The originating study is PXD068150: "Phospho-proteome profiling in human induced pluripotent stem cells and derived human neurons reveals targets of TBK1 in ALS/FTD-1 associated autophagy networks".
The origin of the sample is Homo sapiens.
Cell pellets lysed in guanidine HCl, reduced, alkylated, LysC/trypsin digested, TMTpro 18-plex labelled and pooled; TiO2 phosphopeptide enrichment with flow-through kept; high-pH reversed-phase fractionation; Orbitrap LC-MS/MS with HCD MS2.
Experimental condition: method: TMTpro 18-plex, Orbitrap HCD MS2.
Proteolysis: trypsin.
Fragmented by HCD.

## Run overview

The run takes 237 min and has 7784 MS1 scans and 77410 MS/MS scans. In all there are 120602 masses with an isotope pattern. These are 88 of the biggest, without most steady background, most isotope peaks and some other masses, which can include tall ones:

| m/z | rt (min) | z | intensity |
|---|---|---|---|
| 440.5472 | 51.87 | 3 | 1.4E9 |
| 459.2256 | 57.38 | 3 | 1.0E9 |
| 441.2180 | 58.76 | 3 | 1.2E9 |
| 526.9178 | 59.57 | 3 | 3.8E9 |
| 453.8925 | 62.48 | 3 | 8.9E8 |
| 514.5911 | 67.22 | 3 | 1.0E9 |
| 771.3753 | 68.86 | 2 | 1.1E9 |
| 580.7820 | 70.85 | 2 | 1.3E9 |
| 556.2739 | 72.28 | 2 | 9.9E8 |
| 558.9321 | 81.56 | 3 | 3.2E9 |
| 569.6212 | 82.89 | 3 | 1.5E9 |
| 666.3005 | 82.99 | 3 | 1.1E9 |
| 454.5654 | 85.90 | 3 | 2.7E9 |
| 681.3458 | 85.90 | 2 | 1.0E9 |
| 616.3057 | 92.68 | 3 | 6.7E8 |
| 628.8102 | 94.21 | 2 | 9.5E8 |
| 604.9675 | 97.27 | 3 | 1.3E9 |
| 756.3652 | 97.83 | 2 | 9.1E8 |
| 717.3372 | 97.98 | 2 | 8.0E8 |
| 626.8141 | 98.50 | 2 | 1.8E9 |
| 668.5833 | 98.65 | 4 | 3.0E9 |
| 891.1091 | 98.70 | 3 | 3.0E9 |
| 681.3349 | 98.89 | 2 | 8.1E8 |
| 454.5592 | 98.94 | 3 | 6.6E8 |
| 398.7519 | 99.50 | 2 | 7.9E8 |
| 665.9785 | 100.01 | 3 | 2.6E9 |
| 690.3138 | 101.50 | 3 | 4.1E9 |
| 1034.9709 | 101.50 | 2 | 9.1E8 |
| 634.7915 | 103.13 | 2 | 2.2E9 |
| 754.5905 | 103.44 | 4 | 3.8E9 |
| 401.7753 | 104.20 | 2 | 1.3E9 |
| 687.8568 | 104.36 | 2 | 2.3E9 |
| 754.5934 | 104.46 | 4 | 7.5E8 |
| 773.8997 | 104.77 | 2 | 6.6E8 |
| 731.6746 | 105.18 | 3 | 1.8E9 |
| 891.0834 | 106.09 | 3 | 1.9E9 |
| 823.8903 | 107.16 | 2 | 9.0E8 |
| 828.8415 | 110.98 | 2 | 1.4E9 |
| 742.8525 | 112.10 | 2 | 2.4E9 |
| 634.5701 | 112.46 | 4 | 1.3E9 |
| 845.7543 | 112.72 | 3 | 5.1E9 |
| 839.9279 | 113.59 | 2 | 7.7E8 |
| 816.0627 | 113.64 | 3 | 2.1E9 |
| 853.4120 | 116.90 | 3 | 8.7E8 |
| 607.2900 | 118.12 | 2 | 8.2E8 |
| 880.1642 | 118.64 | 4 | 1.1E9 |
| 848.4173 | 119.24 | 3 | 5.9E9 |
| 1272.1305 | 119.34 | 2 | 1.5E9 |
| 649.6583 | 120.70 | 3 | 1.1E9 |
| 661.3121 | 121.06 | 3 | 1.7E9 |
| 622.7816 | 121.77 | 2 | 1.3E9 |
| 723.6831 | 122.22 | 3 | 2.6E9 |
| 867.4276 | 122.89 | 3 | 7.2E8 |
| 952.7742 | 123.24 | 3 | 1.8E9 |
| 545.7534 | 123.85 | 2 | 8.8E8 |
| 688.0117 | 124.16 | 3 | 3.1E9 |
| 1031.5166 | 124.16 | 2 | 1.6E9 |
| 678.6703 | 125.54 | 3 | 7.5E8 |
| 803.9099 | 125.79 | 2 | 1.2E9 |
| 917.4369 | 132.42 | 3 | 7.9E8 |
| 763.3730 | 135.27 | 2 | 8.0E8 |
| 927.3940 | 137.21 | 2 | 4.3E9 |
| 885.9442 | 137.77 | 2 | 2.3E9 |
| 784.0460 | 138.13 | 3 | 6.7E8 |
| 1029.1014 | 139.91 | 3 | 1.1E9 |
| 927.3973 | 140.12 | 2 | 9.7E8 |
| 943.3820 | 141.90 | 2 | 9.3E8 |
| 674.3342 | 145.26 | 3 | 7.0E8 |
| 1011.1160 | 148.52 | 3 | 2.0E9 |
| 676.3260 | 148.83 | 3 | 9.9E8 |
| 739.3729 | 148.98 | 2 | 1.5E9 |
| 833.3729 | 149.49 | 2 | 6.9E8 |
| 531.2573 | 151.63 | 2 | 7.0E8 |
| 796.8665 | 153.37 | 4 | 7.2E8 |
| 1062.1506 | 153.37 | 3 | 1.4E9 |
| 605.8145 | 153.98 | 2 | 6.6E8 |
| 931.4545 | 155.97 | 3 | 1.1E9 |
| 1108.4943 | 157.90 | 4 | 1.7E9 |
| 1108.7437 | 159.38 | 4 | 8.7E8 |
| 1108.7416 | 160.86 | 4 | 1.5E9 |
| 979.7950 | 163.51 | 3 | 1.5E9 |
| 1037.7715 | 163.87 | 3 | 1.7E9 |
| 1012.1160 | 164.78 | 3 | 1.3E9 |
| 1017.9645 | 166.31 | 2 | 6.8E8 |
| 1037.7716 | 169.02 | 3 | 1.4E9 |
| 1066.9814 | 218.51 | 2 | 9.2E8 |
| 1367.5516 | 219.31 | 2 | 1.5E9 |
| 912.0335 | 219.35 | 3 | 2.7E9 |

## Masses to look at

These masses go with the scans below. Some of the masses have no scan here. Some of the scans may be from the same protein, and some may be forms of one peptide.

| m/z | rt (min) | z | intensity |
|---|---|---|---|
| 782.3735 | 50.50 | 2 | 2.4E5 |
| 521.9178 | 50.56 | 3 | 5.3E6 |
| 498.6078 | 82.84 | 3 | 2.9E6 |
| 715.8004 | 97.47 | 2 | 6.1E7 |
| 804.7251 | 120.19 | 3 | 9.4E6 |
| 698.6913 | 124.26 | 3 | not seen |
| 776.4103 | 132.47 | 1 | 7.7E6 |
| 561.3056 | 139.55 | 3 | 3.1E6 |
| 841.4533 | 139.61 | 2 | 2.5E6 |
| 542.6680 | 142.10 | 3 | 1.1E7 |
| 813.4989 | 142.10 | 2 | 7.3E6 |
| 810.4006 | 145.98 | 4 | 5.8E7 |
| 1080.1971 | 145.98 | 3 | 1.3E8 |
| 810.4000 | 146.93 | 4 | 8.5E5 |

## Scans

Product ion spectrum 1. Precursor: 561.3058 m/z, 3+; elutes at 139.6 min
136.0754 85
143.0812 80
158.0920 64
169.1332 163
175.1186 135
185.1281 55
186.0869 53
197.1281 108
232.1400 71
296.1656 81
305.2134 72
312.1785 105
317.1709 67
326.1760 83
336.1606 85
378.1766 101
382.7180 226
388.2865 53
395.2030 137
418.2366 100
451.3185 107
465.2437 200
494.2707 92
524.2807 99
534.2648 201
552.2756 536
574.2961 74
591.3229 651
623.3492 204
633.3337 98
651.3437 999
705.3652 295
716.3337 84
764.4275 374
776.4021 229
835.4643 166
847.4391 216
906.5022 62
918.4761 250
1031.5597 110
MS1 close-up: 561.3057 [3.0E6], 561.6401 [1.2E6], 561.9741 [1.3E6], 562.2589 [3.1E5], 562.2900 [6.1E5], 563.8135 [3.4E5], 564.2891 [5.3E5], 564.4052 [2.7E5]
Putative peptide: (+304.21)-C(+57.02)SVLAAANPVYGR
Probability correct: 0.99
Also possible: none close
Source protein: DNA replication licensing factor MCM3 (MCM3, P25205)
Matched peaks: 136.0754 is Imm-Y, 143.0812 is internal AA, 158.0920 is y1-NH3, 169.1332 is internal PV-CO, 175.1186 is y1, 185.1281 is internal LA, 186.0869 is internal AN, 197.1281 is internal PV, 232.1400 is y2, 296.1656 is y5(2+), 305.2134 is tag ion, 378.1766 is y3-NH3, 395.2030 is y3, 465.2437 is b1, 494.2707 is y4, 524.2807 is a2, 534.2648 is b2-H2O, 552.2756 is b2, 574.2961 is y5-NH3, 591.3229 is y5, 623.3492 is a3, 633.3337 is b3-H2O, 651.3437 is b3, 705.3652 is y6, 764.4275 is b4, 776.4021 is y7, 835.4643 is b5, 847.4391 is y8, 906.5022 is b6, 918.4761 is y9, 1031.5597 is y10

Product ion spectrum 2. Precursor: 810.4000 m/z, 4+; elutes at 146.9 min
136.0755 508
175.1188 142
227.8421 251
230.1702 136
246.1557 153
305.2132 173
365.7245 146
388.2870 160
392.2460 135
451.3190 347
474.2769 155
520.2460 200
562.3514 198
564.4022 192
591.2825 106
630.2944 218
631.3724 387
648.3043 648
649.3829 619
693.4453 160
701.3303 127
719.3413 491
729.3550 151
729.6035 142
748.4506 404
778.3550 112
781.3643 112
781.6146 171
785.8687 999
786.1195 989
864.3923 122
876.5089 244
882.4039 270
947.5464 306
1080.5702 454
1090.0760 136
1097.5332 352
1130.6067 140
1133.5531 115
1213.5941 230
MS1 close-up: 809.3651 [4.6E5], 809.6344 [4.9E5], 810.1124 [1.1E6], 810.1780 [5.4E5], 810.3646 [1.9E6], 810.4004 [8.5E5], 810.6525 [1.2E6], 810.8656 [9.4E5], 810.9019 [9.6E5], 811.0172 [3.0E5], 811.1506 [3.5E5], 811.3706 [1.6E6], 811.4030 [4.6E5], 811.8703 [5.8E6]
Putative peptide: (+304.21)-SLGSVQAPSYGARPVSSAAS(+79.97)VYAGAGGSGSR
Probability correct: 0.30
Also possible: (+304.21)-SLGSVQAPS(+79.97)YGARPVSSAASVYAGAGGSGSR [0.25]; (+304.21)-SLGSVQAPSYGARPVSS(+79.97)AASVYAGAGGSGSR [0.15]; (+304.21)-SLGSVQAPSYGARPVS(+79.97)SAASVYAGAGGSGSR [0.15]
Source protein: Keratin, type I cytoskeletal 18 (KRT18, P05783) (or a close relative)
Matched peaks under the best match: 136.0755 is Imm-Y, 175.1188 is y1, 305.2132 is tag ion, 392.2460 is b1, 520.2460 is y6, 562.3514 is b3, 591.2825 is y7, 630.2944 is y8-H2O, 631.3724 is b4-H2O, 648.3043 is y8, 649.3829 is b4, 701.3303 is y9-H2O, 719.3413 is y9, 748.4506 is b5, 864.3923 is y10-H2O, 876.5089 is b6, 882.4039 is y10, 947.5464 is b7, 1080.5702 is b20-H3PO4(2+), 1097.5332 is y24-H3PO4(2+)

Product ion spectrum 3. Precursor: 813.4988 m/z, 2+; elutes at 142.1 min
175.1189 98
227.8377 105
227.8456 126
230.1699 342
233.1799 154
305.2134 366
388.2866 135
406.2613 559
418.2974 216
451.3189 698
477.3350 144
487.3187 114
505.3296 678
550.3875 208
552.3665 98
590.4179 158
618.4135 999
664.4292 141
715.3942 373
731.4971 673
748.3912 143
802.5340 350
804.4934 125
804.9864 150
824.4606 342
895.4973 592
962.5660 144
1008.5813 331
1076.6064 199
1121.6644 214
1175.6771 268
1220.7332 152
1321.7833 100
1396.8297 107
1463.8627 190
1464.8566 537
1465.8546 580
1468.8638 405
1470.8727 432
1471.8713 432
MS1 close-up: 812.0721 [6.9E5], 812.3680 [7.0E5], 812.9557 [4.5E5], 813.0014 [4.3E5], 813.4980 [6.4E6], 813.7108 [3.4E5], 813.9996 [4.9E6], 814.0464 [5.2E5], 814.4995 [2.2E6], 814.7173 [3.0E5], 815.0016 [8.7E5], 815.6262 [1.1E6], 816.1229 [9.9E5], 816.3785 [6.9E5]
Putative peptide: (+304.21)-TVLIAC(+57.02)NVK(+304.21)
Probability correct: 0.99
Also possible: none close
Source protein: DNA replication licensing factor MCM3 (MCM3, P25205)
Matched peaks: 305.2134 is tag ion, 406.2613 is b1, 451.3189 is y1, 477.3350 is a2, 487.3187 is b2-H2O, 505.3296 is b2, 550.3875 is y2, 590.4179 is a3, 618.4135 is b3, 664.4292 is y3, 731.4971 is b4, 802.5340 is b5, 804.4934 is precursor-H2O(2+), 804.9864 is precursor-NH3(2+), 824.4606 is y4, 895.4973 is y5, 962.5660 is b6, 1008.5813 is y6, 1076.6064 is b7, 1121.6644 is y7, 1175.6771 is b8, 1220.7332 is y8

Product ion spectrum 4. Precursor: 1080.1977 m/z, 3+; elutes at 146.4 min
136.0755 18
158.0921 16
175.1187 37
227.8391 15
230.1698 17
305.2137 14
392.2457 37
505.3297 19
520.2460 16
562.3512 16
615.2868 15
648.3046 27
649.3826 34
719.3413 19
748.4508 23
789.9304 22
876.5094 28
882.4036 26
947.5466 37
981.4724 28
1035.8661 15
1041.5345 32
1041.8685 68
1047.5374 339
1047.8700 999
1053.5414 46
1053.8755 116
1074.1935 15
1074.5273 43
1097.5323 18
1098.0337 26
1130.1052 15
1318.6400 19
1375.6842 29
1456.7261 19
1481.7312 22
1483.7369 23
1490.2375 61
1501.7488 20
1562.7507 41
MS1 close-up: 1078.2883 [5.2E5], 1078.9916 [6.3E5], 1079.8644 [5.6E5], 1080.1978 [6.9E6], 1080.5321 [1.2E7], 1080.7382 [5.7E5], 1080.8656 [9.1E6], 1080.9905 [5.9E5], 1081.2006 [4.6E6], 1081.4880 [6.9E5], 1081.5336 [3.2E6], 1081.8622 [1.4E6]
Putative peptide: (+304.21)-SLGSVQAPSYGARPVSSAAS(+79.97)VYAGAGGSGSR
Probability correct: 0.35
Also possible: (+304.21)-SLGSVQAPSYGARPVSS(+79.97)AASVYAGAGGSGSR [0.30]; (+304.21)-SLGSVQAPSYGARPVS(+79.97)SAASVYAGAGGSGSR [0.25]
Source protein: Keratin, type I cytoskeletal 18 (KRT18, P05783) (or a close relative)
Matched peaks under the best match: 136.0755 is Imm-Y, 158.0921 is y1-NH3, 175.1187 is y1, 305.2137 is tag ion, 392.2457 is b1, 505.3297 is b2, 520.2460 is y6, 562.3512 is b3, 648.3046 is y8, 649.3826 is b4, 719.3413 is y9, 748.4508 is b5, 789.9304 is b13(2+), 876.5094 is b6, 882.4036 is y10, 947.5466 is b7, 981.4724 is y11, 1047.5374 is precursor-H3PO4(3+), 1047.8700 is precursor-H3PO4(3+) isotope, 1074.1935 is precursor-H2O(3+), 1074.5273 is precursor-NH3(3+), 1097.5323 is y24-H3PO4(2+), 1098.0337 is y24-H3PO4(2+) isotope, 1130.1052 is b21-H3PO4(2+), 1318.6400 is y29-H3PO4(2+), 1483.7369 is b30-H3PO4(2+), 1562.7507 is y18-H3PO4

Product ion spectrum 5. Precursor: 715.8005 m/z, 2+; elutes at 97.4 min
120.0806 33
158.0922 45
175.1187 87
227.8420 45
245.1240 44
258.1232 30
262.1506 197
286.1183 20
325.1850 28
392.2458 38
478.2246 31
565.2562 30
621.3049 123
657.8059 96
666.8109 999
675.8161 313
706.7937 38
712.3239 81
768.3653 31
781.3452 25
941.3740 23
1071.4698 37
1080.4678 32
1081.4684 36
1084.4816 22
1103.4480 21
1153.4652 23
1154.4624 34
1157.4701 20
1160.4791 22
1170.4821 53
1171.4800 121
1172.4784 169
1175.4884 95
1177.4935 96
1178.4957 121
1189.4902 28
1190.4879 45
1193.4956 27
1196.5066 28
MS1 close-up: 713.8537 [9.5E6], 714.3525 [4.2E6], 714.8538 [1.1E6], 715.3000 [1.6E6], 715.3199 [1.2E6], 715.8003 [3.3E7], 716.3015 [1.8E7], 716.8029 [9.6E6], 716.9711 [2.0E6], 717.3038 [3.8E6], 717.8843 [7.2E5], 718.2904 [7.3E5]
Putative peptide: (+304.21)-SC(+57.02)S(+79.97)FSSESR
Probability correct: 0.99
Also possible: none close
Source protein: DENN domain-containing protein 4C (DENND4C, Q5VZ89)
Matched peaks: 120.0806 is Imm-F, 158.0922 is y1-NH3, 175.1187 is y1, 245.1240 is y2-NH3, 262.1506 is y2, 392.2458 is b1, 478.2246 is y4, 565.2562 is y5, 666.8109 is precursor-H3PO4(2+), 706.7937 is precursor-H2O(2+), 712.3239 is y6, 768.3653 is b4-H3PO4, 781.3452 is y7-H3PO4, 941.3740 is y8-H3PO4, 1071.4698 is b7-H3PO4

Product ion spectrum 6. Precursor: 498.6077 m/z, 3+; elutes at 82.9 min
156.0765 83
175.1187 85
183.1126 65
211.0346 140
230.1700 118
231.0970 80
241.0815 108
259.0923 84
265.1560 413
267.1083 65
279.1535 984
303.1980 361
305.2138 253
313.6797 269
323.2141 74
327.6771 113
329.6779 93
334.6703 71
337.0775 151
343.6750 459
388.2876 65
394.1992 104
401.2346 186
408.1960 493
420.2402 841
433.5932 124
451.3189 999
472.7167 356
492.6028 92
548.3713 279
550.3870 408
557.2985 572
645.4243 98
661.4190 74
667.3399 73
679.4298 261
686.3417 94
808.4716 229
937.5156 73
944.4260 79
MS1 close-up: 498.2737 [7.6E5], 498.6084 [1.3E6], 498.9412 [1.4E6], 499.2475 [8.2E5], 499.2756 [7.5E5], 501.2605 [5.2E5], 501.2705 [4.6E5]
Putative peptide: (+304.21)-N(+0.98)HEEEVK(+304.21)
Probability correct: 0.99
Also possible: none close
Source protein: Keratin, type I cytoskeletal 18 (KRT18, P05783) (or a close relative)
Matched peaks: 231.0970 is internal EE-CO, 241.0815 is internal EE-H2O, 259.0923 is internal EE, 267.1083 is internal HE, 279.1535 is b2(2+), 305.2138 is tag ion, 334.6703 is b3-H2O(2+), 343.6750 is b3(2+), 408.1960 is b4(2+), 420.2402 is b1, 451.3189 is y1, 472.7167 is b5(2+), 492.6028 is precursor-H2O(3+), 550.3870 is y2, 557.2985 is b2, 661.4190 is y3-H2O, 679.4298 is y3, 686.3417 is b3, 808.4716 is y4, 937.5156 is y5, 944.4260 is b5

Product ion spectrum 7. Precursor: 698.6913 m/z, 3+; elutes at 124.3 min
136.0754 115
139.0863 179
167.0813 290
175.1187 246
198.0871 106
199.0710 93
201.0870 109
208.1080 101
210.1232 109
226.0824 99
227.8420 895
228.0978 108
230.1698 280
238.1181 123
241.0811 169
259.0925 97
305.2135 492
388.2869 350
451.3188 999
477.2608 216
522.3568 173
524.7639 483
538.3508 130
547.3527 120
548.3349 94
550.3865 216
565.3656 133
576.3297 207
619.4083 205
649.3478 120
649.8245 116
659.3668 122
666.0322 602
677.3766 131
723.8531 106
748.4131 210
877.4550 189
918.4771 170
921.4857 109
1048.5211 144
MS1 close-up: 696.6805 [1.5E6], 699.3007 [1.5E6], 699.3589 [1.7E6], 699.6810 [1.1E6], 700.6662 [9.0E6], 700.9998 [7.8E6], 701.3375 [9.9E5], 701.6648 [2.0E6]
Putative peptide: (+304.21)-RELDDDVTES(+79.97)VK(+304.21)
Probability correct: 0.85
Also possible: none close
Source protein: Sodium-dependent neutral amino acid transporter B(0)AT2 (SLC6A15, Q9H2J7)
Matched peaks: 305.2135 is tag ion, 451.3188 is y1, 524.7639 is b6(2+), 550.3865 is y2, 619.4083 is y3-H3PO4, 666.0322 is precursor-H3PO4(3+), 723.8531 is b10-H3PO4(2+), 1048.5211 is b6

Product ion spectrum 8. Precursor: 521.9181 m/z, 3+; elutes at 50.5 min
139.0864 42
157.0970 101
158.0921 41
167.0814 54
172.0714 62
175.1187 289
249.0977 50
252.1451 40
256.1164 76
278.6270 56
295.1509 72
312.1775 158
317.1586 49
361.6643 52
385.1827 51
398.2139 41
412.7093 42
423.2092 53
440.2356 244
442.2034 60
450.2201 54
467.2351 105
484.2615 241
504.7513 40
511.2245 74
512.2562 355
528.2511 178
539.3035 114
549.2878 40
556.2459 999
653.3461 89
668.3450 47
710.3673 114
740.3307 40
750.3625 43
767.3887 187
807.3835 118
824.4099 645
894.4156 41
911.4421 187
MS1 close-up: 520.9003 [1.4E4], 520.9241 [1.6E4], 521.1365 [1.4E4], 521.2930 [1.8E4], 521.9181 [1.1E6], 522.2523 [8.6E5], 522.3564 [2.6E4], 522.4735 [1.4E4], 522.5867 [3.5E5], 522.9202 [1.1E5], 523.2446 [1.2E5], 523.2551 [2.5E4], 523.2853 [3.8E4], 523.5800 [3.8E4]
Putative peptide: (+304.21)-GNPS(+79.97)GGGNVQHR
Probability correct: 0.99
Also possible: none close
Source protein: RNA-binding protein EWS (EWSR1, Q01844)
Matched peaks: 158.0921 is y1-NH3, 172.0714 is internal GN, 175.1187 is y1, 295.1509 is y2-NH3, 312.1775 is y2, 412.7093 is y8(2+), 423.2092 is y3-NH3, 440.2356 is y3, 539.3035 is y4, 653.3461 is y5, 710.3673 is y6, 740.3307 is b4, 750.3625 is y7-NH3, 767.3887 is y7, 807.3835 is y8-NH3, 824.4099 is y8

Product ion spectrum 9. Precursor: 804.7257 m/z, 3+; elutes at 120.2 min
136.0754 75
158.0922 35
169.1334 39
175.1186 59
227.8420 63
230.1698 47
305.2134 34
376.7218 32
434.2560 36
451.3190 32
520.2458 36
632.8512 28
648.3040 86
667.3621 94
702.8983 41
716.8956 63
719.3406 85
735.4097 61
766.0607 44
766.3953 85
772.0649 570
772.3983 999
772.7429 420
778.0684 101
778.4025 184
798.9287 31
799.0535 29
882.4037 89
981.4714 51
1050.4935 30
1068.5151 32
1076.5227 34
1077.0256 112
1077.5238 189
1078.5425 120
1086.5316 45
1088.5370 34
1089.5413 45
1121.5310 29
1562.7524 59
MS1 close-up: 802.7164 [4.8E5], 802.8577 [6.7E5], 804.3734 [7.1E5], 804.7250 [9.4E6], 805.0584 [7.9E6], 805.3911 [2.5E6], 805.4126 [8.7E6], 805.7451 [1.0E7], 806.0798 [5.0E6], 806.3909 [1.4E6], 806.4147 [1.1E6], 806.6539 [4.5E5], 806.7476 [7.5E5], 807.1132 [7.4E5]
Putative peptide: (+304.21)-YGARPVSSAAS(+79.97)VYAGAGGSGSR
Probability correct: 0.85
Also possible: none close
Source protein: Keratin, type I cytoskeletal 18 (KRT18, P05783) (or a close relative)
Matched peaks: 136.0754 is Imm-Y, 158.0922 is y1-NH3, 175.1186 is y1, 305.2134 is tag ion, 376.7218 is b4(2+), 520.2458 is y6, 632.8512 is b10(2+), 648.3040 is y8, 667.3621 is b11-H3PO4(2+), 716.8956 is b12-H3PO4(2+), 719.3406 is y9, 735.4097 is b4-NH3, 772.0649 is precursor-H3PO4(3+), 772.3983 is precursor-H3PO4(3+) isotope, 799.0535 is precursor-NH3(3+), 882.4037 is y10, 981.4714 is y11, 1050.4935 is y12-H3PO4, 1121.5310 is y13-H3PO4, 1562.7524 is y18-H3PO4

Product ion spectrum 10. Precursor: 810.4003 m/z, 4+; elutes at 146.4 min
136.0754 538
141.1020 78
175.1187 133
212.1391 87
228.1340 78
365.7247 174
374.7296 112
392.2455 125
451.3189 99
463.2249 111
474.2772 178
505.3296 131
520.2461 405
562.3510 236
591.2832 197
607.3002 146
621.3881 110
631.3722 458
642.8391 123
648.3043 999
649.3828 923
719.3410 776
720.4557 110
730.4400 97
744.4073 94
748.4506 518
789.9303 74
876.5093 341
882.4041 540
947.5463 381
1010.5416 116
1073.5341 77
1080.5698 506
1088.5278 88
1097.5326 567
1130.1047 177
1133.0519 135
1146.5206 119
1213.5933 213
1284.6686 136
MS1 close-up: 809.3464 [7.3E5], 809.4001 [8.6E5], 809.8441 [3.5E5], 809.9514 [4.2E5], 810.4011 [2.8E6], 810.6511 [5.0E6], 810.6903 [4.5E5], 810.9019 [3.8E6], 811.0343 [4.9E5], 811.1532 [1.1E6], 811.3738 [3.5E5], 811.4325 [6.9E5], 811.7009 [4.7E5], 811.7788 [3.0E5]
Against scan 9, this peptide measures about 826.42 Da heavier. Shared peaks include that scan's y1, y6, y8, y9 and y10. Shifted by that mass, divided by the ion's charge: scan 9's b4(2+) to 789.9303 (b13(2+) here).
Putative peptide: (+304.21)-SLGSVQAPSYGARPVSSAAS(+79.97)VYAGAGGSGSR
Probability correct: 0.65
Also possible: (+304.21)-SLGSVQAPSYGARPVSS(+79.97)AASVYAGAGGSGSR [0.15]; (+304.21)-SLGSVQAPSYGARPVS(+79.97)SAASVYAGAGGSGSR [0.15]
Source protein: Keratin, type I cytoskeletal 18 (KRT18, P05783) (or a close relative)
Matched peaks under the best match: 136.0754 is Imm-Y, 175.1187 is y1, 228.1340 is internal VQ, 392.2455 is b1, 463.2249 is y5, 505.3296 is b2, 520.2461 is y6, 562.3510 is b3, 591.2832 is y7, 621.3881 is a4, 631.3722 is b4-H2O, 648.3043 is y8, 649.3828 is b4, 719.3410 is y9, 720.4557 is a5, 730.4400 is b5-H2O, 748.4506 is b5, 789.9303 is b13(2+), 876.5093 is b6, 882.4041 is y10, 947.5463 is b7, 1010.5416 is b18(2+), 1080.5698 is b20-H3PO4(2+), 1097.5326 is y24-H3PO4(2+), 1130.1047 is b21-H3PO4(2+), 1133.0519 is y25-H3PO4(2+), 1146.5206 is y24(2+)

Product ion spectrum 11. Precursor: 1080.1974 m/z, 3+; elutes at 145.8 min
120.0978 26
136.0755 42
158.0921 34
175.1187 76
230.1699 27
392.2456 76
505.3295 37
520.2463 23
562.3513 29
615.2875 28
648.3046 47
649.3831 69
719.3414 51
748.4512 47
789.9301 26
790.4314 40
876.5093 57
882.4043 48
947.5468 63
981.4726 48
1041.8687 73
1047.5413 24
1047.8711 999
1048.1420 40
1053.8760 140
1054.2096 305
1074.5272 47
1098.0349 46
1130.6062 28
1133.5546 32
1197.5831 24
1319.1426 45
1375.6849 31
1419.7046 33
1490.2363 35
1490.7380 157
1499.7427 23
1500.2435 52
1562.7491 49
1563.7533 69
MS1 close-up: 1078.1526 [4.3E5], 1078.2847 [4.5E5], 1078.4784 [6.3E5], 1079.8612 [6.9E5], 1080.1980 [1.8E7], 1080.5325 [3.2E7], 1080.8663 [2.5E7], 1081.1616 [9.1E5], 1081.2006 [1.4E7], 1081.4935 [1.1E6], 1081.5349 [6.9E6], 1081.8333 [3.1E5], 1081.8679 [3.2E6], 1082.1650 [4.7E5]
Putative peptide: (+304.21)-SLGSVQAPSYGARPVSSAAS(+79.97)VYAGAGGSGSR
Probability correct: 0.45
Also possible: (+304.21)-SLGSVQAPSYGARPVSS(+79.97)AASVYAGAGGSGSR [0.25]; (+304.21)-SLGSVQAPSYGARPVS(+79.97)SAASVYAGAGGSGSR [0.20]
Source protein: Keratin, type I cytoskeletal 18 (KRT18, P05783) (or a close relative)
Matched peaks under the best match: 136.0755 is Imm-Y, 158.0921 is y1-NH3, 175.1187 is y1, 392.2456 is b1, 505.3295 is b2, 520.2463 is y6, 562.3513 is b3, 648.3046 is y8, 649.3831 is b4, 719.3414 is y9, 748.4512 is b5, 789.9301 is b13(2+), 790.4314 is b13(2+) isotope, 876.5093 is b6, 882.4043 is y10, 947.5468 is b7, 981.4726 is y11, 1047.5413 is precursor-H3PO4(3+), 1074.5272 is precursor-NH3(3+), 1562.7491 is y18-H3PO4, 1563.7533 is y18-H3PO4 isotope

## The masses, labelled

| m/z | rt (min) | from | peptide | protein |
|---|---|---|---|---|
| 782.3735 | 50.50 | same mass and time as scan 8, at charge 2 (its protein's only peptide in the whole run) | (+304.21)-GNPS(+79.97)GGGNVQHR | EWSR1 (rests on one peptide) |
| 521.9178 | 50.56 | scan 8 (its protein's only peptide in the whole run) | (+304.21)-GNPS(+79.97)GGGNVQHR | EWSR1 (rests on one peptide) |
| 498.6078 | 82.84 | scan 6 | (+304.21)-N(+0.98)HEEEVK(+304.21) | KRT18 (or a close relative) |
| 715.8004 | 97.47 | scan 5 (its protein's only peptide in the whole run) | (+304.21)-SC(+57.02)S(+79.97)FSSESR | DENND4C (rests on one peptide) |
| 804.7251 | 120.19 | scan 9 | (+304.21)-YGARPVSSAAS(+79.97)VYAGAGGSGSR | KRT18 (or a close relative) |
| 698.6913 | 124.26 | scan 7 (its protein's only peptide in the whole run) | (+304.21)-RELDDDVTES(+79.97)VK(+304.21) | SLC6A15 (rests on one peptide) |
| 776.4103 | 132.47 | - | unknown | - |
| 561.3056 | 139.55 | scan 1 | (+304.21)-C(+57.02)SVLAAANPVYGR | MCM3 |
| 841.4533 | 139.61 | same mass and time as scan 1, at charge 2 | (+304.21)-C(+57.02)SVLAAANPVYGR | MCM3 |
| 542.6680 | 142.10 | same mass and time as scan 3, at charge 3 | (+304.21)-TVLIAC(+57.02)NVK(+304.21) | MCM3 |
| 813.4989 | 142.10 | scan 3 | (+304.21)-TVLIAC(+57.02)NVK(+304.21) | MCM3 |
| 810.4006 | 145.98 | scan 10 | (+304.21)-SLGSVQAPSYGARPVSSAAS(+79.97)VYAGAGGSGSR (site uncertain) | KRT18 (or a close relative) |
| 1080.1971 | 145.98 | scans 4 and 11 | (+304.21)-SLGSVQAPSYGARPVSSAAS(+79.97)VYAGAGGSGSR (site uncertain) | KRT18 (or a close relative) |
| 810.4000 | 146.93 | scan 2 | (+304.21)-SLGSVQAPSYGARPVSSAAS(+79.97)VYAGAGGSGSR (site uncertain) | KRT18 (or a close relative) |

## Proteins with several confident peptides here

- Scans 1 and 3: 2 peptides of DNA replication licensing factor MCM3 (MCM3, P25205). These scans cover residues 258-266 and 446-458 of its 808 residues.
- Scans 2, 4, 6, 9, 10 and 11: 3 peptides of Keratin, type I cytoskeletal 18 (KRT18, P05783). These scans cover residues 15-45 and 216-222 of its 430 residues.